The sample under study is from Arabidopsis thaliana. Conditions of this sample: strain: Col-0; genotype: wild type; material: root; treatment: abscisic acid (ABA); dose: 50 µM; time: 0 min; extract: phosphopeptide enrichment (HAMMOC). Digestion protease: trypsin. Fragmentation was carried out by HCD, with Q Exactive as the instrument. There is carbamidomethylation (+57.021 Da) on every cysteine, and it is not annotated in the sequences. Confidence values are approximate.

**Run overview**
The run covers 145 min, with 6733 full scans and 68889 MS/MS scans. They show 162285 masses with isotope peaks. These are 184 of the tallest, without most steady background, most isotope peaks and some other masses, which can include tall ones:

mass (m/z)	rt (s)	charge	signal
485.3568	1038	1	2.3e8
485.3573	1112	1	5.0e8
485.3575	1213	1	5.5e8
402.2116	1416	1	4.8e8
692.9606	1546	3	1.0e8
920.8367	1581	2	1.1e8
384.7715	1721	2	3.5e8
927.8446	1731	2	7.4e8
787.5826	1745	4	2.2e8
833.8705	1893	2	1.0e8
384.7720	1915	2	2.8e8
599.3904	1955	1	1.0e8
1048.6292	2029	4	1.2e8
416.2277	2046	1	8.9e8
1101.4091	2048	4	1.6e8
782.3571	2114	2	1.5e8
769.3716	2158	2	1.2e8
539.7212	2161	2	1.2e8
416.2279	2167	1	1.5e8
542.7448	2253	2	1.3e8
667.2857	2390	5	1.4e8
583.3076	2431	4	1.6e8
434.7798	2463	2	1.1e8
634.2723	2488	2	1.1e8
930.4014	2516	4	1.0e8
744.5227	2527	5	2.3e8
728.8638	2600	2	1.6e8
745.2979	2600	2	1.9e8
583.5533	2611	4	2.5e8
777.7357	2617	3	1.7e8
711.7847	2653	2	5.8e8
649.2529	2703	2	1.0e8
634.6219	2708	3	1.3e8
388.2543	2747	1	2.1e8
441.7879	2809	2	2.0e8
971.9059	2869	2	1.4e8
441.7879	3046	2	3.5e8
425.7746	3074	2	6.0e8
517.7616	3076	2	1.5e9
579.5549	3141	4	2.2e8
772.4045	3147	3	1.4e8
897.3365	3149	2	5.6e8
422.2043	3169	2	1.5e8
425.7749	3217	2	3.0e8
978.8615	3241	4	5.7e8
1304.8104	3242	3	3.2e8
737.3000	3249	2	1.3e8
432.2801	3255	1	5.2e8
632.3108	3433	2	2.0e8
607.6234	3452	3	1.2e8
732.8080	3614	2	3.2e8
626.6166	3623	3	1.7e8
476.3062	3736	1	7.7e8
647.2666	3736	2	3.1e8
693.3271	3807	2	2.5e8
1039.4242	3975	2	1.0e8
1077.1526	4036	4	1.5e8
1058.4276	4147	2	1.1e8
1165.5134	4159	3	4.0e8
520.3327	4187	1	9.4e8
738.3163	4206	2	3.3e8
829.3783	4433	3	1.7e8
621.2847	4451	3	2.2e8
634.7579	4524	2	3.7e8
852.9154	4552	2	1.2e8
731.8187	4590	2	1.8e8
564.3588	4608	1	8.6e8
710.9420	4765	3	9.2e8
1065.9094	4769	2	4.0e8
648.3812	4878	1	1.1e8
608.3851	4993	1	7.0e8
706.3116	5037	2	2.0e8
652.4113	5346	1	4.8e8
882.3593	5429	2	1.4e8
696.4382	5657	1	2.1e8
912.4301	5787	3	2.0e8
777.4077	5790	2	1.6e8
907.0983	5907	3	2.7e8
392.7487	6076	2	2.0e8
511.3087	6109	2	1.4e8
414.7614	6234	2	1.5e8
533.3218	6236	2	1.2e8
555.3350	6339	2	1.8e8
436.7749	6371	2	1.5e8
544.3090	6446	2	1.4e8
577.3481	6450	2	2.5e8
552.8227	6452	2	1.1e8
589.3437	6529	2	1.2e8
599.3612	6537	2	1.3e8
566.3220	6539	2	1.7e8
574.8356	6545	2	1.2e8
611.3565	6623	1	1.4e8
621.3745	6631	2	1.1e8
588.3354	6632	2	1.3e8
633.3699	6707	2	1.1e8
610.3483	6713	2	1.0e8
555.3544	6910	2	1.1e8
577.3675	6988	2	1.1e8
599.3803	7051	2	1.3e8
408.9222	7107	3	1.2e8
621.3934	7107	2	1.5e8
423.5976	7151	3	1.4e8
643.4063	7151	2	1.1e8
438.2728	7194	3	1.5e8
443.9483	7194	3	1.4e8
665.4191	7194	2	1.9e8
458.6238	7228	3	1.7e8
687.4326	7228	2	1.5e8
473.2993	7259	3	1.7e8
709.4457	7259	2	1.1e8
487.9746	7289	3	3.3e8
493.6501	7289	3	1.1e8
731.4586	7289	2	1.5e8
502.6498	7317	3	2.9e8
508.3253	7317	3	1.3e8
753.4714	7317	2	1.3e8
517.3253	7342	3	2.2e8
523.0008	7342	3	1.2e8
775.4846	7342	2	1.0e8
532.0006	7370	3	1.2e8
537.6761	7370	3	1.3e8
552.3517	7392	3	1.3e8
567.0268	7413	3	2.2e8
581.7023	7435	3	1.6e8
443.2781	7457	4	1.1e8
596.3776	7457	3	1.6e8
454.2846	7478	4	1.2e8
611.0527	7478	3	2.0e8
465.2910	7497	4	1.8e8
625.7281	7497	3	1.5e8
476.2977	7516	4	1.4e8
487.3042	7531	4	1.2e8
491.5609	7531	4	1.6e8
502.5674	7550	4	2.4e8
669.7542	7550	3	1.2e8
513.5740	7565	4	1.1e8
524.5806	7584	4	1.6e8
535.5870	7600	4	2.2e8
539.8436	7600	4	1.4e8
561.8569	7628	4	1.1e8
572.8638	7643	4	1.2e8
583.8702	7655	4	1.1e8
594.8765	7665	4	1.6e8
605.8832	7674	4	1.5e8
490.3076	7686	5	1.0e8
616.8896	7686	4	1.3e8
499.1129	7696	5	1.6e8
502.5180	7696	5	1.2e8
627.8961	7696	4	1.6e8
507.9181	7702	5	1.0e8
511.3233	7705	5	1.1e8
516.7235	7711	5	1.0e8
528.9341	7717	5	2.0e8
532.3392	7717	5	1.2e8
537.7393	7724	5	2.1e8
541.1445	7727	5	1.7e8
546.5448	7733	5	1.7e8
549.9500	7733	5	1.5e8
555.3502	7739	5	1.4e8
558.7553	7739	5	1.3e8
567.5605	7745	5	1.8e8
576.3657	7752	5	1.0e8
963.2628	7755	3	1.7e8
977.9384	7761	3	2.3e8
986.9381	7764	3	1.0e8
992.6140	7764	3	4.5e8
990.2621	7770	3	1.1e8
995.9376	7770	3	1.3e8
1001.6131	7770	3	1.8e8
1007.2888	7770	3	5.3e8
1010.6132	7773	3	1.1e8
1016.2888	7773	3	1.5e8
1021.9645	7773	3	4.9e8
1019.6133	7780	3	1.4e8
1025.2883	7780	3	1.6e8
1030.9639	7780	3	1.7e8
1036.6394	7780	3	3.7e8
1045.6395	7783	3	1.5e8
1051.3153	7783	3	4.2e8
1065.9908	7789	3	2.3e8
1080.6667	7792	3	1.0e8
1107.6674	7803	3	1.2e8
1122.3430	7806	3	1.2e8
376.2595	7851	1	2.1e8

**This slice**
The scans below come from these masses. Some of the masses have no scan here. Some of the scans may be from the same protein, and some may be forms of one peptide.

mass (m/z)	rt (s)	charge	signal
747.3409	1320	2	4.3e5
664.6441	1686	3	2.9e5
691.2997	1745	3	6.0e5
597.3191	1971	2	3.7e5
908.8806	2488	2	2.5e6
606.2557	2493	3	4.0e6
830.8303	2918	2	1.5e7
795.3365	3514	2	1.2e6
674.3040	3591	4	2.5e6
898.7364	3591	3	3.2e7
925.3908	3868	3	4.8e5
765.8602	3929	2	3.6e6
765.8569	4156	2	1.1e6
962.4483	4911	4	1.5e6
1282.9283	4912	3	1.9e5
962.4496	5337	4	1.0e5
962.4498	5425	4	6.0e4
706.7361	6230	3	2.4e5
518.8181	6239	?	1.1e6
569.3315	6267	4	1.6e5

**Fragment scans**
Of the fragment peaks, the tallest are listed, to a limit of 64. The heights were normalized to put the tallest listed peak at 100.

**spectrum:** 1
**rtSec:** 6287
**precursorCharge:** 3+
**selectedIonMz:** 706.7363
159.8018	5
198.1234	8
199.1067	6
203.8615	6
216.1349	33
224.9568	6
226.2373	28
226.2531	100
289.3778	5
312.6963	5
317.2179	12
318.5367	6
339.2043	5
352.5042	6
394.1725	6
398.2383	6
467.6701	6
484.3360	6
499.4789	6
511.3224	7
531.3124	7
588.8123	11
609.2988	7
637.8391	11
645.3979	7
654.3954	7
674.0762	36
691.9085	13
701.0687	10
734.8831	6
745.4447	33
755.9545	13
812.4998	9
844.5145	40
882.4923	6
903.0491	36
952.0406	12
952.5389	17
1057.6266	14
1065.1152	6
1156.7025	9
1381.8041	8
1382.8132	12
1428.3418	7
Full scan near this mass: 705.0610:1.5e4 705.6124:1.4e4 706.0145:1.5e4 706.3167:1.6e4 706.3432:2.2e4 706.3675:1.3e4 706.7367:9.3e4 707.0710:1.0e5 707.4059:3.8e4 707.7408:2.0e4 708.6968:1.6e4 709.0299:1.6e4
Sequence: SKS[Phospho]IIKPQVNVVTIVDGLK
Probability: 99%
Fragment ions:
y8	844.5145
y17-H3PO4++	903.0491
parent-H3PO4+++	674.0762
b2	216.1349
y7	745.4447
y17++ isotope	952.5389
y10	1057.6266
y3	317.2179
y13 isotope	1382.8132
y17++	952.0406
b11++	637.8391
parent-NH3+++	701.0687
y11	1156.7025
y13	1381.8041
b2-H2O	198.1234
b5	609.2988
b5-H3PO4	511.3224
y5	531.3124
b4-H3PO4	398.2383
b2-NH3	199.1067
int(S[Phospho]II)	394.1725

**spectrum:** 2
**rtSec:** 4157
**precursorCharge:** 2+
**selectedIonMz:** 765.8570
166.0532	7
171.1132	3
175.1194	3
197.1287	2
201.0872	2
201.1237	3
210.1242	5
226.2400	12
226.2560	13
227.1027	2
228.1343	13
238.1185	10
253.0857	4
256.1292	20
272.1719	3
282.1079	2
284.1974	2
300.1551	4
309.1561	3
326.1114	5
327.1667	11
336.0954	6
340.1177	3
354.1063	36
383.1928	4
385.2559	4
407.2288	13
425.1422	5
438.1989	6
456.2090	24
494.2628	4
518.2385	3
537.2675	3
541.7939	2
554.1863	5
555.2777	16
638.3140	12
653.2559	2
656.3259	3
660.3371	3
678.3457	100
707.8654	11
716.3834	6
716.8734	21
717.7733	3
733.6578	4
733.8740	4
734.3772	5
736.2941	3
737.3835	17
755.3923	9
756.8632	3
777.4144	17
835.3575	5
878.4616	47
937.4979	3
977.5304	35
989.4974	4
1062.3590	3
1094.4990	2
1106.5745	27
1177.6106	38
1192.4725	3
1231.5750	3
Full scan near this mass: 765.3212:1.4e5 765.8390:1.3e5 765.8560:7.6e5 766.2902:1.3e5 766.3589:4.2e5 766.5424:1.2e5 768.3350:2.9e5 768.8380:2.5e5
Sequence: S[Phospho]SVAEVTVPSSPYK
Probability: 80%
Runners-up: SS[Phospho]VAEVTVPSSPYK, 15%
Fragment ions for the first candidate:
y6	678.3457
y8	878.4616
y11	1177.6106
b3	354.1063
y9	977.5304
y10	1106.5745
b5-H3PO4	456.2090
parent-H3PO4++	716.8734
b3-H3PO4	256.1292
y7	777.4144
b6-H3PO4	555.2777
y3	407.2288
b4-H3PO4	327.1667
b8-H3PO4	755.3923
b3-H2O	336.0954
b5	554.1863
b4	425.1422
a3	326.1114
b8-H2O	835.3575
int(VAE)	300.1551
y4	494.2628
int(VA)	171.1132
y6-H2O	660.3371
b7-H2O	736.2941
int(VT)	201.1237
b7-H3PO4	656.3259
int(AE)	201.0872
b6	653.2559
int(VP)	197.1287

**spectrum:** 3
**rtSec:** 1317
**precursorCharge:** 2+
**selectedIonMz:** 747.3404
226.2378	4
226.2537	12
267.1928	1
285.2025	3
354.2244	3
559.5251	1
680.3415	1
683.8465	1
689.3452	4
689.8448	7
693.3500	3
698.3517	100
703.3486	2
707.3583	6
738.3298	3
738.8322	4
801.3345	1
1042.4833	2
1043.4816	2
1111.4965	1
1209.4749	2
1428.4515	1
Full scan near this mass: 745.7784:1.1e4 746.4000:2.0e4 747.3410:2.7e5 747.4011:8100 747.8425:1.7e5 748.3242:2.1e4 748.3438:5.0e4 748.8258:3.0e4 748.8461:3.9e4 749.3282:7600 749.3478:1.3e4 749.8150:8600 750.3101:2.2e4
Sequence: RKS[Phospho]FSDAVSSSSR
Probability: 85%
Runners-up: something unlisted, 15%
Fragment ions:
parent-H3PO4++	698.3517
parent-NH3++	738.8322
b2	285.2025
parent-H2O++	738.3298
b3-H3PO4	354.2244
y7	693.3500
y11	1209.4749
y10	1042.4833
b6-H3PO4	703.3486
y11-H3PO4	1111.4965
b6	801.3345
b2-H2O	267.1928

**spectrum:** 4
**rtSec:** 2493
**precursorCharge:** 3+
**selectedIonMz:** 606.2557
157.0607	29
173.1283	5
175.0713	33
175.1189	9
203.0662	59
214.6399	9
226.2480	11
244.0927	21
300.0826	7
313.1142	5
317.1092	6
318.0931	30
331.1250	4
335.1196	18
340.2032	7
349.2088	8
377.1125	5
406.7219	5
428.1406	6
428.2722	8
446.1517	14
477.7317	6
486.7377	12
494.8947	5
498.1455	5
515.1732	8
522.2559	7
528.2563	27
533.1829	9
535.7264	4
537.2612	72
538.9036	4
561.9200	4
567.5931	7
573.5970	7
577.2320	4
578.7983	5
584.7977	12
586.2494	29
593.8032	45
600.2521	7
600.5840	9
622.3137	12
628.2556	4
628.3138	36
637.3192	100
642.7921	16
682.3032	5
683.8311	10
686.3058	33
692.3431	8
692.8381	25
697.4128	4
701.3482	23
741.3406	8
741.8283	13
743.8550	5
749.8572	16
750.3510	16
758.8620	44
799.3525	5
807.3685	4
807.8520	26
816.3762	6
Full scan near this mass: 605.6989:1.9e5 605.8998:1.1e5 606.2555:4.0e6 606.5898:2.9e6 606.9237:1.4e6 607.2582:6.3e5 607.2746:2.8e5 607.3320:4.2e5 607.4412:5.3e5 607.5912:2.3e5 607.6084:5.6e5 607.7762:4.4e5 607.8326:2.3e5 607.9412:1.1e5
Sequence: SDDQSITCDISS[Phospho]PRR
Probability: 85%
Runners-up: SDDQSITCDIS[Phospho]SPRR, 15%
Fragment ions for the first candidate:
y11-H3PO4++	637.3192
y9-H3PO4++	537.2612
b2	203.0662
y10-H3PO4++	593.8032
y13-H3PO4++	758.8620
a2	175.0713
y11++	686.3058
b3	318.0931
y9++	586.2494
y13++	807.8520
y12-H3PO4++	701.3482
int(DQ)	244.0927
y10++	642.7921
b4	446.1517
y12-NH3++	741.8283
y8-H3PO4++	486.7377
parent-NH3+++	600.5840
y3++	214.6399
b5	533.1829
y1	175.1189
y3	428.2722
y6-H3PO4++	349.2088
b5-H2O	515.1732
parent-H3PO4+++	573.5970
b3-H2O	300.0826
parent-H2O+++	600.2521
y14-H3PO4++	816.3762
b4-H2O	428.1406
int(DQS-H2O)	313.1142
y7-H3PO4++	406.7219
int(TCD)	377.1125
y5	682.3032
y8++	535.7264
b6-H2O	628.2556
y6-H3PO4	697.4128
y13+++	538.9036
int(DQS)	331.1250

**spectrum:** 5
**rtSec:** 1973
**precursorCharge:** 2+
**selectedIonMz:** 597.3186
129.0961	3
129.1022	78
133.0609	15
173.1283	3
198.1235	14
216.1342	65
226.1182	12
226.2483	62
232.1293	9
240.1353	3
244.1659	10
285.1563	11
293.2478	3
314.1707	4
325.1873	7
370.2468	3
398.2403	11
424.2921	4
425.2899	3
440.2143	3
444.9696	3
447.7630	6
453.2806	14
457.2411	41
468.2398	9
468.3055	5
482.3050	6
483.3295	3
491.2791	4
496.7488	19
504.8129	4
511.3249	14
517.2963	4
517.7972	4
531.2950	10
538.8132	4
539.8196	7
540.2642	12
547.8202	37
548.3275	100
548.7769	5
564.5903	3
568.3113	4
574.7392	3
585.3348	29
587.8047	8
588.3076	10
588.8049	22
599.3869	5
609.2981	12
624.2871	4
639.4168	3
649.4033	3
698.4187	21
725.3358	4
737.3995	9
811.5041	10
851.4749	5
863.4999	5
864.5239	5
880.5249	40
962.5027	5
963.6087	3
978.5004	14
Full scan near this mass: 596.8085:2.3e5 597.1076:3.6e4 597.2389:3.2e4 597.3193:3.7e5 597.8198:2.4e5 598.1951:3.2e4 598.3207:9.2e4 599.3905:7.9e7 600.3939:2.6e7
Against scan 1, this peptide measures about 924.56 Da lighter. Recurring here: that scan's b2 and b5. Moved by the same mass: that scan's y10 to 133.0609 (y1 here), y13 to 457.2411 (y4 here).
Sequence: SKS[Phospho]IIKPQVN
Probability: 99%
Fragment ions:
parent-H3PO4++	548.3275
b2	216.1342
y4	457.2411
y8-H3PO4	880.5249
y5	585.3348
parent-NH3++	588.8049
y6	698.4187
y1	133.0609
b2-H2O	198.1235
y8	978.5004
int(KPQV)	453.2806
b5-H3PO4	511.3249
b5	609.2981
int(PQ)	226.1182
b4-H3PO4	398.2403
b3-H3PO4	285.1563
y7	811.5041
b9++	531.2950
parent-H2O++	588.3076
y2	232.1293
b6	737.3995
int(PQV)	325.1873
b9-H3PO4++	482.3050
b8	962.5027
b8-H3PO4	864.5239
y5-NH3	568.3113
y9-H3PO4++	504.8129
y4-NH3	440.2143
b9-H3PO4	963.6087
b6-H3PO4	639.4168

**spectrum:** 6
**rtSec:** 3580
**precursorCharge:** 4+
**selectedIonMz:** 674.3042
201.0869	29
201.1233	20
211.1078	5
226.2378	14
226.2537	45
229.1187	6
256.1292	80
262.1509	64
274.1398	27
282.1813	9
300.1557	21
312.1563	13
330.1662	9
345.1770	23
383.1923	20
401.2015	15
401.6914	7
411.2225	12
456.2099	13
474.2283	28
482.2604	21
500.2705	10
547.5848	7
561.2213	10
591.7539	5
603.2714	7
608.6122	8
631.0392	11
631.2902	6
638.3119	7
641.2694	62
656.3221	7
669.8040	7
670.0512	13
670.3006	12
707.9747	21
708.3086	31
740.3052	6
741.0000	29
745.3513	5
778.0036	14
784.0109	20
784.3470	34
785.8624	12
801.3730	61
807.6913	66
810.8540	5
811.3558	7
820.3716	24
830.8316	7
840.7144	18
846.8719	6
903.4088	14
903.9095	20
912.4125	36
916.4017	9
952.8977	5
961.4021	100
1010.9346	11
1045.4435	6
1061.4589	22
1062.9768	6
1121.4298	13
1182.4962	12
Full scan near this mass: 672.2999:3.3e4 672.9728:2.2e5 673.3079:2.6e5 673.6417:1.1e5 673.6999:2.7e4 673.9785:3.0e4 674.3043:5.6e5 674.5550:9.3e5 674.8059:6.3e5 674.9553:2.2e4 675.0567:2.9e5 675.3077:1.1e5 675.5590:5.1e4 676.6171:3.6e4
Sequence: SSVAEVTVPSS[Phospho]PYKHEDPTEPDSR
Probability: 95%
Fragment ions:
y16++	961.4021
b3-H2O	256.1292
y21+++	807.6913
y2	262.1509
y16+++	641.2694
y7	801.3730
y16-H3PO4++	912.4125
y7-NH3	784.3470
y18+++ isotope	708.3086
b20+++	741.0000
int(AE)	201.0869
b3	274.1398
y14-H3PO4++	820.3716
b4	345.1770
y18++	1061.4589
int(VAE)	300.1557
y18+++	707.9747
int(VT)	201.1233
y20+++	784.0109
int(AEVT)	401.2015
int(EVT-H2O)	312.1563
parent-NH3++++	670.0512
b5-H2O	456.2099
y13++	785.8624
parent-NH3++++ isotope	670.3006
y10	1182.4962
y17++	1010.9346
y8	916.4017
int(EVT)	330.1662
b7-H2O	656.3221
y5	603.2714
parent-H2O++++	669.8040
int(EV)	229.1187
int(PSS[Phospho]PYK)	740.3052
y9	1045.4435
y10++	591.7539
int(EV-H2O)	211.1078

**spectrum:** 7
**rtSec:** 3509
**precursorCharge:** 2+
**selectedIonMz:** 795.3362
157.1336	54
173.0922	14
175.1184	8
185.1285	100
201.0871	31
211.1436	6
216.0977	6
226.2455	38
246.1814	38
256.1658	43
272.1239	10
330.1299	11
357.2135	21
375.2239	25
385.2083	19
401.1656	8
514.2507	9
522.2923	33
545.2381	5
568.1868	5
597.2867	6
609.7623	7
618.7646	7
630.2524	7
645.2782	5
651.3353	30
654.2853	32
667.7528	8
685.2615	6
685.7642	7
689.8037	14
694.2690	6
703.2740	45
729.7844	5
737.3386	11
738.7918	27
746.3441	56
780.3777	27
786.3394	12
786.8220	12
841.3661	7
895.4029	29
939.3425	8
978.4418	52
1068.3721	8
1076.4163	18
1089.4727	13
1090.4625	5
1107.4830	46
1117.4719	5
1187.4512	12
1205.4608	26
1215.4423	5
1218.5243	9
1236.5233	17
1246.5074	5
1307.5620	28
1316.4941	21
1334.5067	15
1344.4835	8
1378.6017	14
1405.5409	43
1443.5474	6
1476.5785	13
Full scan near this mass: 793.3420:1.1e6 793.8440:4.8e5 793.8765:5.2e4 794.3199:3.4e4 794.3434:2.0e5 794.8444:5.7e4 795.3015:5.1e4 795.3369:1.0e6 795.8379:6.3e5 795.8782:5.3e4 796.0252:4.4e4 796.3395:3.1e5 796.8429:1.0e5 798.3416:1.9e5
Sequence: IAAEET[Phospho]DEEFEVK
Probability: 99%
Fragment ions:
b2	185.1285
parent-H3PO4++	746.3441
a2	157.1336
y8-H3PO4	978.4418
y9-H3PO4	1107.4830
y11++	703.2740
b3	256.1658
y11	1405.5409
y2	246.1814
y4	522.2923
y11-H3PO4++	654.2853
int(AE)	201.0871
y5	651.3353
y7	895.4029
y11-H3PO4	1307.5620
y6	780.3777
y12++	738.7918
y9	1205.4608
y3	375.2239
y10-H2O	1316.4941
y3-H2O	357.2135
b4	385.2083
y8	1076.4163
y10-H3PO4	1236.5233
y10	1334.5067
y12-H3PO4	1378.6017
y12-H3PO4++	689.8037
int(AE-CO)	173.0922
y12	1476.5785
y9-H2O	1187.4512
parent-NH3++	786.8220
int(AEE)	330.1299
int(AAE)	272.1239
b5	514.2507
b8	939.3425
int(AAEE)	401.1656
b11	1344.4835
y10++	667.7528
b9	1068.3721
y10-H3PO4++	618.7646
b12	1443.5474
y11-H2O++	694.2690
b6-H3PO4	597.2867
b10-H3PO4	1117.4719
b10	1215.4423
y12-H2O++	729.7844
b11-H3PO4	1246.5074

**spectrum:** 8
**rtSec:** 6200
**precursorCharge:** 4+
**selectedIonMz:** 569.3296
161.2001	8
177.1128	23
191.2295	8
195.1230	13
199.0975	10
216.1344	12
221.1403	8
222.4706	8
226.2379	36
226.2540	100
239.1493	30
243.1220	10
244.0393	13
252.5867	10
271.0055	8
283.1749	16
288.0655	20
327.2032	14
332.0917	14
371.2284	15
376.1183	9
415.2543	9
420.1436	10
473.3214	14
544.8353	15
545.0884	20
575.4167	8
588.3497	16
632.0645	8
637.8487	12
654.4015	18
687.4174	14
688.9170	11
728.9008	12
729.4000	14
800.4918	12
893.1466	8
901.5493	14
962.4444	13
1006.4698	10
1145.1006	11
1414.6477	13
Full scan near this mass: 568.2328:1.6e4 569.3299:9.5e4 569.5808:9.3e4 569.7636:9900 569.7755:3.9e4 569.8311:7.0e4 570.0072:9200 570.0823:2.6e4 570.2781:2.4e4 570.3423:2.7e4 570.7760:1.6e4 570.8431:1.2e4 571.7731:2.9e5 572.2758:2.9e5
Compared with scan 1, the neutral mass is about 156.10 Da heavier. The peaks in common include that scan's b2 and b11++. Shifted by that mass: scan 1's y3 to 473.3214 (y4 here), y5 to 687.4174 (y6 here), y7 to 901.5493 (y8 here).
Sequence: SKS[Phospho]IIKPQVNVVTIVDGLKR
Probability: 80%
Runners-up: S[Phospho]KSIIKPQVNVVTIVDGLKR, 5%
Fragment ions for the first candidate:
parent-H3PO4++++ isotope	545.0884
y5	588.3497
parent-H3PO4++++	544.8353
y6	687.4174
y4	473.3214
y8	901.5493
b13-NH3++	729.4000
b13-H2O++	728.9008
b11++	637.8487
b2	216.1344
b13-H3PO4++	688.9170

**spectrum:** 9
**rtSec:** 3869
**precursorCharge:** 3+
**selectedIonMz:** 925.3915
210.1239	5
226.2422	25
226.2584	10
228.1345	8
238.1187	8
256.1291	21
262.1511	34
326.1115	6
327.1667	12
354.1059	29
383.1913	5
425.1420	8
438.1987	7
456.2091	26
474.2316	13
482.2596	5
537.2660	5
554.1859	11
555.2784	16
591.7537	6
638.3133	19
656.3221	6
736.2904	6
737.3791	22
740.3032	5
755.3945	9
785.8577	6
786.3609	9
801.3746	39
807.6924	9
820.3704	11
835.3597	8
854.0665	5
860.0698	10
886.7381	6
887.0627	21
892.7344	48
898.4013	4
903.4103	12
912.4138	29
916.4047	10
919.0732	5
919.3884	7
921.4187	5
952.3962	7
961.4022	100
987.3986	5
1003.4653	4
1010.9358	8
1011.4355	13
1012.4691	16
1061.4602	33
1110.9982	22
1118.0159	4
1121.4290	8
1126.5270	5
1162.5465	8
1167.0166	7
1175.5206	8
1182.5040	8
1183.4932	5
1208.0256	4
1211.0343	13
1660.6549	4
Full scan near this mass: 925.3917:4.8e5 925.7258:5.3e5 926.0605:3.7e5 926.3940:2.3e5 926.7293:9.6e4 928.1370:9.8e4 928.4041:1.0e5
Sequence: S[Phospho]SVAEVTVPSS[Phospho]PYKHEDPTEPDSR
Probability: 50%
Runners-up: SS[Phospho]VAEVTVPSS[Phospho]PYKHEDPTEPDSR, 50%
Fragment ions for the first candidate:
y16++	961.4022
parent-H3PO4+++	892.7344
y7	801.3746
y2	262.1511
y18++	1061.4602
b3	354.1059
y16-H3PO4++	912.4138
b5-H3PO4	456.2091
y19++	1110.9982
b3-H3PO4	256.1291
b6-H3PO4	555.2784
y18-H3PO4++	1012.4691
y17++ isotope	1011.4355
y21++	1211.0343
y4	474.2316
b4-H3PO4	327.1667
y14-H3PO4++	820.3704
b5	554.1859
y8	916.4047
b8-H3PO4	755.3945
y21+++	807.6924
y13++ isotope	786.3609
b8-H2O	835.3597
b4	425.1420
y10	1182.5040
y20++	1175.5206
y17++	1010.9358
parent-H2O+++	919.3884
y16-H2O++	952.3962
b7-H2O	736.2904
b7-H3PO4	656.3221
y10++	591.7537
y13++	785.8577
a3	326.1115
y20-H3PO4++	1126.5270
b17++	987.3986
int(PSS[Phospho]PYK)	740.3032
b22-H3PO4++	1208.0256

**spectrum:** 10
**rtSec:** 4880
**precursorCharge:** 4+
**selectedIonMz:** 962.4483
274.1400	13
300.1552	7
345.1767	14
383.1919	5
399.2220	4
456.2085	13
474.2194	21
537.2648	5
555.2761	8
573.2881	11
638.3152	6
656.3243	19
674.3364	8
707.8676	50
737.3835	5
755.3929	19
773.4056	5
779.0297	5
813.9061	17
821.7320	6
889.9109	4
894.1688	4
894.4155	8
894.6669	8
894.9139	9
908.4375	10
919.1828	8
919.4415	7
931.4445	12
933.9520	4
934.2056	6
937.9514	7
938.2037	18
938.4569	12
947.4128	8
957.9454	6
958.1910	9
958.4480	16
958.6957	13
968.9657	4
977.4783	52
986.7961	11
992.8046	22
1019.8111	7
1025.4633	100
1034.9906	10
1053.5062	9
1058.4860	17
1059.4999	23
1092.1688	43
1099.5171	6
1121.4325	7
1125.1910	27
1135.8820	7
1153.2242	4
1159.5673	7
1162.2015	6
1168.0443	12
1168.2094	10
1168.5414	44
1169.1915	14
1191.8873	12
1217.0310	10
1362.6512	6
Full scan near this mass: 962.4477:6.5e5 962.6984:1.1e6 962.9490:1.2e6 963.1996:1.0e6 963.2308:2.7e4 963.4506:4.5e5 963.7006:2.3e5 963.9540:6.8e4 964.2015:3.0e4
Compared with scan 6, this peptide measures about 1152.58 Da heavier. Shared peaks include scan 6's b3 and b4. Moved by the same mass, divided by the ion's charge: that scan's y10++ to 1168.0443 (y21++ here), y16+++ to 1025.4633 (y27+++ here), y18+++ to 1092.1688 (y29+++ here), y20+++ to 1168.2094 (y31+++ here), y21+++ to 1191.8873 (y32+++ here).
Sequence: SSVAEVTVPSS[Phospho]PYKHEDPTEPDSREEESPALGAIR
Probability: 65%
Runners-up: SSVAEVTVPSSPY[Phospho]KHEDPTEPDSREEESPALGAIR, 15%; SSVAEVTVPS[Phospho]SPYKHEDPTEPDSREEESPALGAIR, 10%
Fragment ions for the first candidate:
y27+++	1025.4633
y18++	977.4783
y13++	707.8676
y29+++	1092.1688
y30+++	1125.1910
b5	474.2194
b8-H2O	755.3929
b7-H2O	656.3243
parent-H3PO4++++ isotope	938.2037
y28+++	1058.4860
y15++	813.9061
parent-NH3++++ isotope	958.4480
b4	345.1767
b5-H2O	456.2085
parent-NH3++++ 2nd isotope	958.6957
b3	274.1400
parent-H3PO4++++ 2nd isotope	938.4569
y21++	1168.0443
y32+++	1191.8873
b6	573.2881
y31+++	1168.2094
y24+++	908.4375
b22++	1217.0310
y19++	1034.9906
y32++++ 3rd isotope	894.9139
parent-NH3++++	958.1910
b7	674.3364
b17++	947.4128
b6-H2O	555.2761
y32++++ 2nd isotope	894.6669
y32++++ isotope	894.4155
int(VAE)	300.1552
parent-H3PO4++++	937.9514
parent-H2O++++	957.9454
y22+++	821.7320
y20++	1099.5171
b8	773.4056
y21+++	779.0297
y32++++	894.1688
int(VAEV)	399.2220
b16++	889.9109
y18-NH3++	968.9657

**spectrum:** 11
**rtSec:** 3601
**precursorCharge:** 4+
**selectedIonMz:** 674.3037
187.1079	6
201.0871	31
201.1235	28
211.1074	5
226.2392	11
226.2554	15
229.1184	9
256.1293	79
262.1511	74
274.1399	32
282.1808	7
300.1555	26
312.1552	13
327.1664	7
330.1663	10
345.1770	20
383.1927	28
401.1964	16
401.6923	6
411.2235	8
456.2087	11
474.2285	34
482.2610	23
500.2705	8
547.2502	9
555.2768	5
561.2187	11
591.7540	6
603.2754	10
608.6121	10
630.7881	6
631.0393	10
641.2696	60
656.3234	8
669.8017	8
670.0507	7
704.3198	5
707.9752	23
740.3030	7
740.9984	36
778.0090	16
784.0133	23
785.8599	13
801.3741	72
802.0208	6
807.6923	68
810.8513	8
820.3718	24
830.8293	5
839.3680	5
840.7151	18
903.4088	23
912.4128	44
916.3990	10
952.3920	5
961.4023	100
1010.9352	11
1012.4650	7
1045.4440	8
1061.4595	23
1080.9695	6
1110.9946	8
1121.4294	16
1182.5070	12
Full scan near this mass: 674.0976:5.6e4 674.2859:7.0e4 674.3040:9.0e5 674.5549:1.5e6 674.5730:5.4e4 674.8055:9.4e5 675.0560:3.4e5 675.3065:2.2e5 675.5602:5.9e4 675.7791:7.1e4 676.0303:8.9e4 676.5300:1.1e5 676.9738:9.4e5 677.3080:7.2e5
The same precursor as scan 6 and at about the same time. Recurring here: that scan's y13++, y16++, y16+++, y17++, y18++, y18+++, y20+++ and y21+++.
Sequence: SSVAEVTVPSS[Phospho]PYKHEDPTEPDSR
Probability: 98%
Fragment ions:
y16++	961.4023
b3-H2O	256.1293
y2	262.1511
y7	801.3741
y21+++	807.6923
y16+++	641.2696
y16-H3PO4++	912.4128
b20+++	740.9984
b3	274.1399
int(AE)	201.0871
int(VT)	201.1235
int(VAE)	300.1555
y14-H3PO4++	820.3718
y18+++	707.9752
y18++	1061.4595
y20+++	784.0133
b4	345.1770
y13++	785.8599
int(EVT-H2O)	312.1552
y10	1182.5070
b5-H2O	456.2087
y17++	1010.9352
int(EVT)	330.1663
y22++++ isotope	631.0393
y8	916.3990
y5	603.2754
int(EV)	229.1184
y9	1045.4440
b7-H2O	656.3234
parent-H2O++++	669.8017
b20++	1110.9946
b4-H2O	327.1664
y18-H3PO4++	1012.4650
parent-NH3++++	670.0507
int(PSS[Phospho]PYK)	740.3030
y22++++	630.7881
y10++	591.7540
int(SV)	187.1079
int(EV-H2O)	211.1074
y6	704.3198
y16-H2O++	952.3920
b6-H2O	555.2768

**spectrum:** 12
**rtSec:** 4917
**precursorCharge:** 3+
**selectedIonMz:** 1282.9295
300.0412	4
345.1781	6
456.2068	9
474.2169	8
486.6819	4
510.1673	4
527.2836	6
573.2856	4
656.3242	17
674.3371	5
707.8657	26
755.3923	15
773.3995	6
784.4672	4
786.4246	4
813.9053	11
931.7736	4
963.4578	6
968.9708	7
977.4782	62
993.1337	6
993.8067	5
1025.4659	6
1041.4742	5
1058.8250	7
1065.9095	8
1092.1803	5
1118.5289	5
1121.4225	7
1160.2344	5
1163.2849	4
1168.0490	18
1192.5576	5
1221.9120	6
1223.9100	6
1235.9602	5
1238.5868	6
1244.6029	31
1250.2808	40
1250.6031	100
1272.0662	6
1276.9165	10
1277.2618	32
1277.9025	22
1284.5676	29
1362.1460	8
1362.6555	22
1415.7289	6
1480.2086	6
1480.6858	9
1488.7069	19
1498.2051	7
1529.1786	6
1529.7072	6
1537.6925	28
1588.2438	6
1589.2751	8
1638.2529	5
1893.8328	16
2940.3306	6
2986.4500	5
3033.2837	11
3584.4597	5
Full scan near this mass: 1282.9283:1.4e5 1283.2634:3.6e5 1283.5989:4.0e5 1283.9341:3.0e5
Relative to scan 6, the neutral mass is about 1152.58 Da heavier. Shared peaks include that scan's b4. Shifted by that mass, divided by the ion's charge: scan 6's y10++ to 1168.0490 (y21++ here), y13++ to 1362.1460 (y24++ here), y16++ to 1537.6925 (y27++ here).
Sequence: SSVAEVTVPSS[Phospho]PYKHEDPTEPDSREEESPALGAIR
Probability: 80%
Runners-up: SSVAEVTVPS[Phospho]SPYKHEDPTEPDSREEESPALGAIR, 10%
Fragment ions for the first candidate:
y18++	977.4782
parent-H3PO4+++	1250.2808
parent-NH3+++	1277.2618
y27++	1537.6925
y13++	707.8657
y24++ isotope	1362.6555
y27-H3PO4++	1488.7069
y21++	1168.0490
b7-H2O	656.3242
b17	1893.8328
b8-H2O	755.3923
y15++	813.9053
parent-H2O+++	1276.9165
b5-H2O	456.2068
y24++	1362.1460
b5	474.2169
y18-NH3++	968.9708
b8	773.3995
b4	345.1781
y27-NH3++	1529.1786
b7	674.3371
b6	573.2856
y8	784.4672

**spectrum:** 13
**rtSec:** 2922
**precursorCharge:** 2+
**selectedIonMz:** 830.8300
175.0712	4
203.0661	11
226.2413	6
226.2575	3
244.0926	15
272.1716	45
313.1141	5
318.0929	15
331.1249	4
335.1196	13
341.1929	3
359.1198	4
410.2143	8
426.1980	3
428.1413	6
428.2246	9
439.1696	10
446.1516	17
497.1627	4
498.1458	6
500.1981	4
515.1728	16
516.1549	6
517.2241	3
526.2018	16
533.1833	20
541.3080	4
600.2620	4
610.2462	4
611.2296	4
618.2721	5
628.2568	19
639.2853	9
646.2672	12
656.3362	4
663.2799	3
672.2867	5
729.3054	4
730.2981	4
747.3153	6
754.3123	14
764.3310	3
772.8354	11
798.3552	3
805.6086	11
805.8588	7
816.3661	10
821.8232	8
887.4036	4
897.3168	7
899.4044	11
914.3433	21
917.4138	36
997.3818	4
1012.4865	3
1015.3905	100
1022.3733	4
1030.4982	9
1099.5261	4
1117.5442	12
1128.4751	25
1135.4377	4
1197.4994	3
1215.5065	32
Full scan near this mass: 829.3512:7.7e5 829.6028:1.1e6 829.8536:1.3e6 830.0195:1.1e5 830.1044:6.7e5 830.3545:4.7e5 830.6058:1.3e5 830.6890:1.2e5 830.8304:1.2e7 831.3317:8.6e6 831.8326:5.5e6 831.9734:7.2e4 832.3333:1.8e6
Against scan 4, the neutral mass is about 156.10 Da lighter. Shared peaks include that scan's b2, b3, b4 and b5. Shifted by that mass: scan 4's y3 to 272.1716 (y2 here), y5 to 526.2018 (y4 here).
Sequence: SDDQSITCDISS[Phospho]PR
Probability: 99%
Fragment ions:
y8	1015.3905
y2	272.1716
y8-H3PO4	917.4138
y10	1215.5065
y9	1128.4751
y7	914.3433
b5	533.1833
b6-H2O	628.2568
b4	446.1516
y4	526.2018
b5-H2O	515.1728
int(DQ)	244.0926
b3	318.0929
y6	754.3123
b6	646.2672
b2	203.0661
y3	439.1696
y7-H3PO4	816.3661
y5	639.2853
y9-H3PO4	1030.4982
y4-H3PO4	428.2246
parent-H2O++	821.8232
y7-NH3	897.3168
b7	747.3153
b5-NH3	516.1549
b4-H2O	428.1413
int(DQS-H2O)	313.1141
a6	618.2721
y11++	672.2867
b7-H2O	729.3054
y6-H3PO4	656.3362
y5-H3PO4	541.3080
int(DDQ)	359.1198
int(DQS)	331.1249
b9	1022.3733
y8-H2O	997.3818
a2	175.0712
y3-H3PO4	341.1929
y10-H2O	1197.4994
y11-H2O++	663.2799

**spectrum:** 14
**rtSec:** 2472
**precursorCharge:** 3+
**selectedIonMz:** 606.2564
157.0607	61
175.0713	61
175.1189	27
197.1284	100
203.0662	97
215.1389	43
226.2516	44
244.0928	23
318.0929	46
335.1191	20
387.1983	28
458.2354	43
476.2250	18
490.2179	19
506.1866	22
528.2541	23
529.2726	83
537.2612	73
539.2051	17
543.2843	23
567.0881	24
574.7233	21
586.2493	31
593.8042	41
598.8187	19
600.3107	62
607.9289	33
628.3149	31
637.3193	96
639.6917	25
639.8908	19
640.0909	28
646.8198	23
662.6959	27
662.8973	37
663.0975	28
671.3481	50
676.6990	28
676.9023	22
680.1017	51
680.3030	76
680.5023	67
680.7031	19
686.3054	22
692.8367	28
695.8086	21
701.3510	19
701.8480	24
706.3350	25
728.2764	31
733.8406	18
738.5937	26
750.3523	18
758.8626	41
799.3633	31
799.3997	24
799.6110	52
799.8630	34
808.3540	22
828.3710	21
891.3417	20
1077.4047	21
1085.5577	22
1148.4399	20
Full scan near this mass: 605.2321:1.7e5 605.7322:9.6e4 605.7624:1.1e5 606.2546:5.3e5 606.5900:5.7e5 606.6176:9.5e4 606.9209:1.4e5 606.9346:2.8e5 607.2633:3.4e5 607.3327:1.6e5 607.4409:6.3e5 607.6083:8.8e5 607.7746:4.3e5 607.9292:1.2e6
The same precursor as scan 4 and at about the same time. The peaks in common include that scan's b2, b3, y1, y9++ and y11++.
Sequence: SDDQSITCDISS[Phospho]PRR
Probability: 55%
Runners-up: SDDQSITCDIS[Phospho]SPRR, 20%; SDDQSIT[Phospho]CDISSPRR, 15%
Fragment ions for the first candidate:
b2	203.0662
y11-H3PO4++	637.3193
y9-H3PO4++	537.2612
a2	175.0713
b3	318.0929
y13-H3PO4++	758.8626
y10-H3PO4++	593.8042
y9++	586.2493
y1	175.1189
y12-H3PO4++ isotope	701.8480
y11++	686.3054
y12-H3PO4++	701.3510

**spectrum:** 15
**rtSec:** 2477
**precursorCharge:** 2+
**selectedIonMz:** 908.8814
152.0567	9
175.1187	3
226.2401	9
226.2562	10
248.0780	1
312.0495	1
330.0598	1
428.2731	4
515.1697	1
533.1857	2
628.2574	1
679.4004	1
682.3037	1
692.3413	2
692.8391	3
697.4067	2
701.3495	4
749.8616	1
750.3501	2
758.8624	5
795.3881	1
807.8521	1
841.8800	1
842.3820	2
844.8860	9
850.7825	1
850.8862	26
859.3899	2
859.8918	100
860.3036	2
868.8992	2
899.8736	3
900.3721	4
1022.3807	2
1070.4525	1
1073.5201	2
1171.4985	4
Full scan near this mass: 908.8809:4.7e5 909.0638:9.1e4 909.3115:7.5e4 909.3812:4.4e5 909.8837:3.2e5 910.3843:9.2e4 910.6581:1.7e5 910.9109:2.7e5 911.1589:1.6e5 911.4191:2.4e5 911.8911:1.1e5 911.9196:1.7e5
The same neutral mass as scan 4, at another charge and at about the same time. The peaks in common include that scan's b5, y1, y3, y5 and y13++.
Sequence: SDDQSITCDISS[Phospho]PRR
Probability: 85%
Runners-up: SDDQSITCDIS[Phospho]SPRR, 15%
Fragment ions for the first candidate:
parent-H3PO4++	859.8918
y13-H3PO4++	758.8624
parent-NH3++	900.3721
y3	428.2731
y12-H3PO4++	701.3495
y9	1171.4985
parent-H2O++	899.8736
y1	175.1187
y12++	750.3501
y6-H3PO4	697.4067
b9	1022.3807
y9-H3PO4	1073.5201
b5	533.1857
y13++	807.8521
y6	795.3881
y8	1070.4525
b6-H2O	628.2574
b5-H2O	515.1697
y5	682.3037

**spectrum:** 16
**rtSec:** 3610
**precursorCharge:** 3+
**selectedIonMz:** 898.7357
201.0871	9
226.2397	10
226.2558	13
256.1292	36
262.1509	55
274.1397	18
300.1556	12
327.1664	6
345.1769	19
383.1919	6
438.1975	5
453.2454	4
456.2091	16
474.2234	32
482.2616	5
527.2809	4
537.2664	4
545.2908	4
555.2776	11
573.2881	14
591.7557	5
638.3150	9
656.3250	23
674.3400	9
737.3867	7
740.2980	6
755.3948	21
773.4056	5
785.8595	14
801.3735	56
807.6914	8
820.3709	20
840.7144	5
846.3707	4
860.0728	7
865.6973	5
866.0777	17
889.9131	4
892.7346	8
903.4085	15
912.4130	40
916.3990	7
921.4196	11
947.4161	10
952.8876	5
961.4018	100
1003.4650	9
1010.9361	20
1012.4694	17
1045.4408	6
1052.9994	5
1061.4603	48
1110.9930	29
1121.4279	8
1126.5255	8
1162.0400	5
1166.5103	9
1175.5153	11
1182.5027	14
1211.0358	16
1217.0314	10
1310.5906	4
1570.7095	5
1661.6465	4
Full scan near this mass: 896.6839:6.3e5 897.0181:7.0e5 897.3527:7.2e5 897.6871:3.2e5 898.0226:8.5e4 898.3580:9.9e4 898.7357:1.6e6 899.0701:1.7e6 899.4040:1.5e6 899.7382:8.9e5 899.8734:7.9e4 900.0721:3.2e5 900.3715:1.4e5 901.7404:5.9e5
Same neutral mass as scan 11, at another charge and at about the same time. The peaks in common include scan 11's y9, y10, y10++, y13++, y16++, y17++, y18++ and y21+++.
Sequence: SSVAEVTVPSS[Phospho]PYKHEDPTEPDSR
Probability: 98%
Fragment ions:
y16++	961.4018
y7	801.3735
y2	262.1509
y18++	1061.4603
y16-H3PO4++	912.4130
b3-H2O	256.1292
b5	474.2234
b20++	1110.9930
b7-H2O	656.3250
b8-H2O	755.3948
y17++	1010.9361
y14-H3PO4++	820.3709
b4	345.1769
b3	274.1397
parent-H3PO4+++	866.0777
y18-H3PO4++	1012.4694
y21++	1211.0358
b5-H2O	456.2091
y10	1182.5027
b6	573.2881
y13++	785.8595
int(VAE)	300.1556
y20++	1175.5153
b6-H2O	555.2776
b22++	1217.0314
b17++	947.4161
int(AE)	201.0871
y20-H2O++	1166.5103
b7	674.3400
y21+++	807.6914
parent-H2O+++	892.7346
y20-H3PO4++	1126.5255
y8	916.3990
y9	1045.4408
int(PSS[Phospho]PYK)	740.2980
b4-H2O	327.1664
b8	773.4056
y22+++	840.7144
y13	1570.7095
y10++	591.7557
y16-NH3++	952.8876
y21-H3PO4++	1162.0400
y11	1310.5906
a6	545.2908

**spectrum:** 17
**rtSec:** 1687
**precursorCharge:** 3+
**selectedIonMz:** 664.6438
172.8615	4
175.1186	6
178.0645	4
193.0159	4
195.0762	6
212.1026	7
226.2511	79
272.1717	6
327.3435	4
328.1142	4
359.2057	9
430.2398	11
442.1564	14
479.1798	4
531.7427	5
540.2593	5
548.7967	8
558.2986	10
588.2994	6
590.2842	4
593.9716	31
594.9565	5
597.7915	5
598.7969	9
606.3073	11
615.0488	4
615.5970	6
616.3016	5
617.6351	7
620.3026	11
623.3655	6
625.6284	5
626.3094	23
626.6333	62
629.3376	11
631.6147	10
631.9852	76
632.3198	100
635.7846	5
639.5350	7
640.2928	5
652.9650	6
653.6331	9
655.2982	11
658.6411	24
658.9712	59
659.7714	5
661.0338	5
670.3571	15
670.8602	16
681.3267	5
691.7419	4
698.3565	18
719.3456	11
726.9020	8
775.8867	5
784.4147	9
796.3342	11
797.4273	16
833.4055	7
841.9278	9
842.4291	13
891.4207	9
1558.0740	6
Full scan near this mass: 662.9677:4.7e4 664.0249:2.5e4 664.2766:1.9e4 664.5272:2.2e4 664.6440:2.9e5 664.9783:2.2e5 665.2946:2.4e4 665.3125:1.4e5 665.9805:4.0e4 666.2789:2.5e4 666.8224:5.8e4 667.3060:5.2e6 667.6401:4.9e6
Sequence: NPDDIKDNGKVS[Phospho]AQASPR
Probability: 99%
Fragment ions:
parent-H3PO4+++ isotope	632.3198
parent-H3PO4+++	631.9852
y17+++	626.6333
parent-NH3+++	658.9712
parent-H2O+++	658.6411
y7-H3PO4	698.3565
y13-H3PO4++ isotope	670.8602
y8-H3PO4	797.4273
y13-H3PO4++	670.3571
b4	442.1564
y16-H3PO4++ isotope	842.4291
y13++	719.3456
y7	796.3342
y12++	655.2982
y4	430.2398
y12-H3PO4++	606.3073
y6	629.3376
y5	558.2986
y16-H3PO4++	841.9278
y15-H3PO4++	784.4147
b11++	598.7969
y3	359.2057
y11-H3PO4++	548.7967
y14-H3PO4++	726.9020
y15++	833.4055
b2	212.1026
y1	175.1186
b2-NH3	195.0762
y2	272.1717
b10-H2O++	540.2593
y14++	775.8867
int(PDD)	328.1142
b11-NH3++	590.2842

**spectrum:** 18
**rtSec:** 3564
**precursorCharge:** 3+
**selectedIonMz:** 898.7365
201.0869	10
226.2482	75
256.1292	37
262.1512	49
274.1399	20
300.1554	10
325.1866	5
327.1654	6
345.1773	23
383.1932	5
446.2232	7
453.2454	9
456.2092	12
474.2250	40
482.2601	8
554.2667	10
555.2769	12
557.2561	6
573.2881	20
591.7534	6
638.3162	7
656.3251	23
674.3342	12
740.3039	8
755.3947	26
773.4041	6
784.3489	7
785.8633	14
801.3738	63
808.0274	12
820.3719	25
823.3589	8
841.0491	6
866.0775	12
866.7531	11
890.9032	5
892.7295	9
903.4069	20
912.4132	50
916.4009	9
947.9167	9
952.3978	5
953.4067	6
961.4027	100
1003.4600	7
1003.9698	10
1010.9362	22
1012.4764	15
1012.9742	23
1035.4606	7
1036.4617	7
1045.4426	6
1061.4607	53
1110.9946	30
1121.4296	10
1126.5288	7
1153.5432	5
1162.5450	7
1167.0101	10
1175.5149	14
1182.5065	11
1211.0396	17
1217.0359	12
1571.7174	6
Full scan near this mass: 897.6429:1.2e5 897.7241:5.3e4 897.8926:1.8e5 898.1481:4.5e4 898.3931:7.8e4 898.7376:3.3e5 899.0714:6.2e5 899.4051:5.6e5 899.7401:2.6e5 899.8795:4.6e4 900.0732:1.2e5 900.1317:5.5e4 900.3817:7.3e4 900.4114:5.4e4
The same neutral mass as scan 6, in a different charge state and at about the same time. The peaks in common include scan 6's y8, y9, y10, y10++, y13++, y16++, y17++ and y18++.
Sequence: SSVAEVTVPSS[Phospho]PYKHEDPTEPDSR
Probability: 98%
Fragment ions:
y16++	961.4027
y7	801.3738
y18++	1061.4607
y16-H3PO4++	912.4132
y2	262.1512
b5	474.2250
b3-H2O	256.1292
b20++	1110.9946
b8-H2O	755.3947
y14-H3PO4++	820.3719
y18-H3PO4++ isotope	1012.9742
b4	345.1773
b7-H2O	656.3251
y17++	1010.9362
b3	274.1399
b6	573.2881
y21++	1211.0396
y18-H3PO4++	1012.4764
y20++	1175.5149
y13++	785.8633
b22++	1217.0359
b7	674.3342
b6-H2O	555.2769
parent-H3PO4+++	866.0775
b5-H2O	456.2092
y10	1182.5065
y20-NH3++	1167.0101
int(VAE)	300.1554
int(AE)	201.0869
parent-H2O+++	892.7295
y8	916.4009
int(PSS[Phospho]PYK)	740.3039
y20-H3PO4++	1126.5288
y7-NH3	784.3489
a5	446.2232
y9	1045.4426
b8	773.4041
y10++	591.7534
b4-H2O	327.1654
y16-H2O++	952.3978

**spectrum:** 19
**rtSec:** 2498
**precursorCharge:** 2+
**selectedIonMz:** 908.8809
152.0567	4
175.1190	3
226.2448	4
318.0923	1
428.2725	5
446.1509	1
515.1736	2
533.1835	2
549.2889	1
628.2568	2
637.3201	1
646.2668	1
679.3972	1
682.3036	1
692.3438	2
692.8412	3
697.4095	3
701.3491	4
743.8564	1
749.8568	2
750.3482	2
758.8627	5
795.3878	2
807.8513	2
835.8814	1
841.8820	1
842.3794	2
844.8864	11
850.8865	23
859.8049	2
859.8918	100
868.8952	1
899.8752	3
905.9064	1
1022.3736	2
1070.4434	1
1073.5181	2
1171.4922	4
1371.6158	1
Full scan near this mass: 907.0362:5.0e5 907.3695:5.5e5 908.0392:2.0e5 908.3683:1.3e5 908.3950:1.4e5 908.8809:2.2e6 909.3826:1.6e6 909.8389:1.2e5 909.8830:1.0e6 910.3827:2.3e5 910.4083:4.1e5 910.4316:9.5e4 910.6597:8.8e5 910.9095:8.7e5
The same precursor as scan 15 and at about the same time. Shared peaks include that scan's b9, y1, y3, y5, y6, y8, y9 and y13++.
Sequence: SDDQSITCDISS[Phospho]PRR
Probability: 85%
Runners-up: SDDQSITCDIS[Phospho]SPRR, 15%
Fragment ions for the first candidate:
parent-H3PO4++	859.8918
y13-H3PO4++	758.8627
y3	428.2725
y12-H3PO4++	701.3491
y9	1171.4922
parent-H2O++	899.8752
y6-H3PO4	697.4095
y1	175.1190
b9	1022.3736
y13++	807.8513
b5	533.1835
y6	795.3878
y9-H3PO4	1073.5181
b6-H2O	628.2568
b5-H2O	515.1736
y8	1070.4434
y5	682.3036
b6	646.2668
b4	446.1509
y11	1371.6158
y11-H3PO4++	637.3201
b3	318.0923

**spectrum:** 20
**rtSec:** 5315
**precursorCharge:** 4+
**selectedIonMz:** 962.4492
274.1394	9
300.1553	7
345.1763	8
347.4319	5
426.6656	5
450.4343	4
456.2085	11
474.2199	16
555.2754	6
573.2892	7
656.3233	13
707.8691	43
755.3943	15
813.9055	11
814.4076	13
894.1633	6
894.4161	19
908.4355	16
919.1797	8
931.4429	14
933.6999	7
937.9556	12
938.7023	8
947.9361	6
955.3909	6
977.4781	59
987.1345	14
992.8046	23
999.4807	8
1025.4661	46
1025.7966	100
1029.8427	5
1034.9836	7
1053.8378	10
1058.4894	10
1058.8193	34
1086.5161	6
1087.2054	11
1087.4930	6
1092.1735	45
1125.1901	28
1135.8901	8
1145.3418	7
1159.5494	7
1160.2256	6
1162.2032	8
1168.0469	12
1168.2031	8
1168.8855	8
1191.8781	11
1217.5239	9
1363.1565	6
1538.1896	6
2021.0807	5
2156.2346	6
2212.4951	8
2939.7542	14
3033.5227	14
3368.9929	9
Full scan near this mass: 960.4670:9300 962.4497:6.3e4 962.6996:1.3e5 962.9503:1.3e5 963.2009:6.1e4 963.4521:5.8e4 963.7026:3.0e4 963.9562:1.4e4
Relative to scan 6, the neutral mass is about 1152.58 Da heavier. Shared peaks include that scan's b3 and b4. Shifted by that mass, divided by the ion's charge: scan 6's y10++ to 1168.0469 (y21++ here), y16+++ to 1025.4661 (y27+++ here), y18+++ to 1092.1735 (y29+++ here), y20+++ to 1168.2031 (y31+++ here), y21+++ to 1191.8781 (y32+++ here).
Sequence: SSVAEVTVPSS[Phospho]PYKHEDPTEPDSREEESPALGAIR
Probability: 65%
Runners-up: SSVAEVTVPS[Phospho]SPYKHEDPTEPDSREEESPALGAIR, 10%; SSVAEVTVPSSPY[Phospho]KHEDPTEPDSREEESPALGAIR, 5%; SSVAEVT[Phospho]VPSSPYKHEDPTEPDSREEESPALGAIR, 5%
Fragment ions for the first candidate:
y27+++ isotope	1025.7966
y18++	977.4781
y27+++	1025.4661
y29+++	1092.1735
y13++	707.8691
y28+++ isotope	1058.8193
y30+++	1125.1901
y32++++ isotope	894.4161
b5	474.2199
y24+++	908.4355
b8-H2O	755.3943
b7-H2O	656.3233
y15++ isotope	814.4076
parent-H3PO4++++	937.9556
y21++	1168.0469
y32+++	1191.8781
y15++	813.9055
b5-H2O	456.2085
y28+++	1058.4894
b3	274.1394
b4	345.1763
y31+++	1168.2031
int(VAE)	300.1553
b6	573.2892
y19++	1034.9836
b6-H2O	555.2754
y32++++	894.1633

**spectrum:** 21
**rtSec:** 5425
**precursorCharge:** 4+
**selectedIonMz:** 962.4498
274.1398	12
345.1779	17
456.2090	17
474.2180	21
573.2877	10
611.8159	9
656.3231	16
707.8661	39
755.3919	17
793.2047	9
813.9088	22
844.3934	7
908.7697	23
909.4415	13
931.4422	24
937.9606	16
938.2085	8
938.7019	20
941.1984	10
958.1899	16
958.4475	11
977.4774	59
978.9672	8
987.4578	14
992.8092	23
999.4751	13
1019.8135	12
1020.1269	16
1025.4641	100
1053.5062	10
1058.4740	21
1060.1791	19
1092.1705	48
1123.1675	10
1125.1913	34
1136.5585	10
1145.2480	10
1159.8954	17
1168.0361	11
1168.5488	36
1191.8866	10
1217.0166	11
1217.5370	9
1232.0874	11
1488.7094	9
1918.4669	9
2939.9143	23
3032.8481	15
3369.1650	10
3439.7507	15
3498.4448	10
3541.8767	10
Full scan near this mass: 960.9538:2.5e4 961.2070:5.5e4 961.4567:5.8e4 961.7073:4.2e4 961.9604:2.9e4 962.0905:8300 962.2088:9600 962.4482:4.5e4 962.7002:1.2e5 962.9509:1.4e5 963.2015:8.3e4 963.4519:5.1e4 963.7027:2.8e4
Against scan 6, this peptide measures about 1152.58 Da heavier. Shared peaks include scan 6's b3 and b4. Moved by the same mass, divided by the ion's charge: that scan's y10++ to 1168.0361 (y21++ here), y16+++ to 1025.4641 (y27+++ here), y18+++ to 1092.1705 (y29+++ here), y21+++ to 1191.8866 (y32+++ here).
Sequence: SSVAEVTVPSS[Phospho]PYKHEDPTEPDSREEESPALGAIR
Probability: 75%
Runners-up: SSVAEVTVPS[Phospho]SPYKHEDPTEPDSREEESPALGAIR, 15%; something unlisted, 10%
Fragment ions for the first candidate:
y27+++	1025.4641
y18++	977.4774
y29+++	1092.1705
y13++	707.8661
y30+++	1125.1913
y15++	813.9088
y28+++	1058.4740
b5	474.2180
b5-H2O	456.2090
b8-H2O	755.3919
b4	345.1779
b7-H2O	656.3231
parent-NH3++++	958.1899
parent-H3PO4++++	937.9606
b3	274.1398
b22++	1217.0166
y21++	1168.0361
y22++	1232.0874
parent-NH3++++ isotope	958.4475
b6	573.2877
y32+++	1191.8866
y27-H3PO4++	1488.7094
parent-H3PO4++++ isotope	938.2085

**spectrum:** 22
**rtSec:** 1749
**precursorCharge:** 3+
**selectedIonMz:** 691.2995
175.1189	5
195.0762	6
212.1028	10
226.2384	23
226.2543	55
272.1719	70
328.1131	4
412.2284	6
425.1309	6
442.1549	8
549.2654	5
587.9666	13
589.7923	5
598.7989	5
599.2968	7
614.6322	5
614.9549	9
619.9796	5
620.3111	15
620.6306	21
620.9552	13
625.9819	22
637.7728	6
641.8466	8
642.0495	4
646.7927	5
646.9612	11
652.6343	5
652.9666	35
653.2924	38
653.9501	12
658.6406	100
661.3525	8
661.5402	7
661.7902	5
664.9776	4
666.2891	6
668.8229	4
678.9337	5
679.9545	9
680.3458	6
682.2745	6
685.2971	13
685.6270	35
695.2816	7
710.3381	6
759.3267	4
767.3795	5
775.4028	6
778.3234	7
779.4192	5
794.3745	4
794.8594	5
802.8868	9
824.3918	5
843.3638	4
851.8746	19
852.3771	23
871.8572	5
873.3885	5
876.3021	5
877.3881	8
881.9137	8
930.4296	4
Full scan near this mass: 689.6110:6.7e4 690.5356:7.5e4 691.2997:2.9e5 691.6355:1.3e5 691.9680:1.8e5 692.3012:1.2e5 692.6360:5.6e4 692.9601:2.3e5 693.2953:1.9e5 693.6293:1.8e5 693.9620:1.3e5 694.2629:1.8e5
Relative to scan 17, this peptide measures about 79.97 Da heavier. The peaks in common include that scan's b2, b4, b11++, y1 and y2. Moved by the same mass, divided by the ion's charge: scan 17's y7 to 876.3021, y12++ to 695.2816, y13++ to 759.3267, y15++ to 873.3885.
Sequence: NPDDIKDNGKVS[Phospho]AQAS[Phospho]PR
Probability: 99%
Fragment ions:
parent-H3PO4+++	658.6406
y2	272.1719
parent-NH3+++	685.6270
b16-H3PO4++ isotope	852.3771
b16-H3PO4++	851.8746
parent-H2O+++	685.2971
b2	212.1028
b4	442.1549
y16-H3PO4++	881.9137
y8-H3PO4	877.3881
y7-H3PO4	778.3234
y12++	695.2816
b11++ isotope	599.2968
y11++	637.7728
y4-H3PO4	412.2284
y13-H3PO4++	710.3381
b4-NH3	425.1309
b2-NH3	195.0762
b11++	598.7989
y15-H3PO4++	824.3918
y7	876.3021
y15++	873.3885
b10++	549.2654
b11-H2O++	589.7923
y1	175.1189
b13-H3PO4++	668.8229
y17-H3PO4++	930.4296
y13++	759.3267
int(PDD)	328.1131

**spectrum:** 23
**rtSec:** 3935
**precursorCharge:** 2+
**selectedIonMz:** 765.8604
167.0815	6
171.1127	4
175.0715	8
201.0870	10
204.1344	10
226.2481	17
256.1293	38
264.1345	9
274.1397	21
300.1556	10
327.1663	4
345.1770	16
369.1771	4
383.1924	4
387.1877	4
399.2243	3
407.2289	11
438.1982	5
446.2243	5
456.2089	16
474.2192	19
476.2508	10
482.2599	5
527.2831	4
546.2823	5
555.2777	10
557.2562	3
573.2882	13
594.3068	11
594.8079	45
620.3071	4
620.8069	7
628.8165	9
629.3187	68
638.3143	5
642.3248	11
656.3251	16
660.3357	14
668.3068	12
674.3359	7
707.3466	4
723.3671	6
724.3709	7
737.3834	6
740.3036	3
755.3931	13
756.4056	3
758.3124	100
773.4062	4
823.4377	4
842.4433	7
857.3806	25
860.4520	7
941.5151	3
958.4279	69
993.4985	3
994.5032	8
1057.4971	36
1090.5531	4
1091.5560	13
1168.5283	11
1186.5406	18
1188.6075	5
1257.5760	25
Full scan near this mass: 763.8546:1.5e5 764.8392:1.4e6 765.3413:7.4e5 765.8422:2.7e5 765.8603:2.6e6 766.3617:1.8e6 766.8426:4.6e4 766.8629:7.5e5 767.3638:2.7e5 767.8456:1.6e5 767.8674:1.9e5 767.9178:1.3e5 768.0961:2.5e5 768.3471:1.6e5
Against scan 16, this peptide measures about 1163.48 Da lighter. Recurring here: scan 16's b3, b4, b5, b6, b7 and b8. Shifted by that mass: scan 16's y13 to 407.2289 (y3 here).
Sequence: SSVAEVTVPSS[Phospho]PYK
Probability: 95%
Fragment ions:
y6	758.3124
y8	958.4279
b3-H2O	256.1293
y9	1057.4971
y7	857.3806
y11	1257.5760
b3	274.1397
b5	474.2192
y10	1186.5406
b5-H2O	456.2089
b7-H2O	656.3251
b4	345.1770
y6-H3PO4	660.3357
b8-H2O	755.3931
b6	573.2882
y10-H2O	1168.5283
y3	407.2289
int(AE)	201.0870
y4-H3PO4	476.2508
int(VAE)	300.1556
b6-H2O	555.2777
b2	175.0715
y8-H3PO4	860.4520
b7	674.3359
a5	446.2243
int(VA)	171.1127
b4-H2O	327.1663
b8	773.4062
int(SVAE)	387.1877
y6-H2O	740.3036
int(VAEV)	399.2243

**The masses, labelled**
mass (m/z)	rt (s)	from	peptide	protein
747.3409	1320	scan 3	RKS[Phospho]FSDAVSSSSR	WDL1
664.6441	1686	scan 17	NPDDIKDNGKVS[Phospho]AQASPR	BIG5
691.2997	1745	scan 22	NPDDIKDNGKVS[Phospho]AQAS[Phospho]PR	BIG5
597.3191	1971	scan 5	SKS[Phospho]IIKPQVN	EHD2
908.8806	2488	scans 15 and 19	SDDQSITCDISS[Phospho]PRR (site uncertain)	hypothetical protein (A0A7G2DTV8)
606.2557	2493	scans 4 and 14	SDDQSITCDISS[Phospho]PRR (site uncertain)	hypothetical protein (A0A7G2DTV8)
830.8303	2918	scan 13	SDDQSITCDISS[Phospho]PR	hypothetical protein (A0A7G2DTV8)
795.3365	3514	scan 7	IAAEET[Phospho]DEEFEVK	WDL1
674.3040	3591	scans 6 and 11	SSVAEVTVPSS[Phospho]PYKHEDPTEPDSR	BIG5
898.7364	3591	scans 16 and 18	SSVAEVTVPSS[Phospho]PYKHEDPTEPDSR	BIG5
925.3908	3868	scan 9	S[Phospho]SVAEVTVPSS[Phospho]PYKHEDPTEPDSR (site uncertain)	BIG5
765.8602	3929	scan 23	SSVAEVTVPSS[Phospho]PYK	BIG5
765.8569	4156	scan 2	S[Phospho]SVAEVTVPSSPYK (site uncertain)	BIG5
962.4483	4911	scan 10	SSVAEVTVPSS[Phospho]PYKHEDPTEPDSREEESPALGAIR (site uncertain)	BIG5
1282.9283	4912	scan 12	SSVAEVTVPSS[Phospho]PYKHEDPTEPDSREEESPALGAIR (site uncertain)	BIG5
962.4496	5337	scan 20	SSVAEVTVPSS[Phospho]PYKHEDPTEPDSREEESPALGAIR (site uncertain)	BIG5
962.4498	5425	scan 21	SSVAEVTVPSS[Phospho]PYKHEDPTEPDSREEESPALGAIR (site uncertain)	BIG5
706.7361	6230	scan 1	SKS[Phospho]IIKPQVNVVTIVDGLK	EHD2
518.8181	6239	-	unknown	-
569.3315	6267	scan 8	SKS[Phospho]IIKPQVNVVTIVDGLKR (site uncertain)	EHD2

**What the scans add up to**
- Scans 1, 5 and 8: 3 peptides of EH domain-containing protein 2 (EHD2, B3LF48). These scans cover residues 147-166 of its 546 residues.
- Scans 2, 6, 9, 10, 11, 12, 16, 17, 18, 20, 21, 22 and 23: 4 peptides of Brefeldin A-inhibited guanine nucleotide-exchange protein 5 (BIG5, F4IXW2). These scans cover residues 1424-1441 and 1504-1538 of its 1739 residues.
- Scans 3 and 7: 2 peptides of Protein WVD2-like 1 (WDL1, Q8GYX9). These scans cover residues 27-39 and 216-228 of its 286 residues.
- Scans 4, 13, 14, 15 and 19: 2 peptides of hypothetical protein (AT9943_LOCUS2420, A0A7G2DTV8). These scans cover residues 177-191 of its 1105 residues.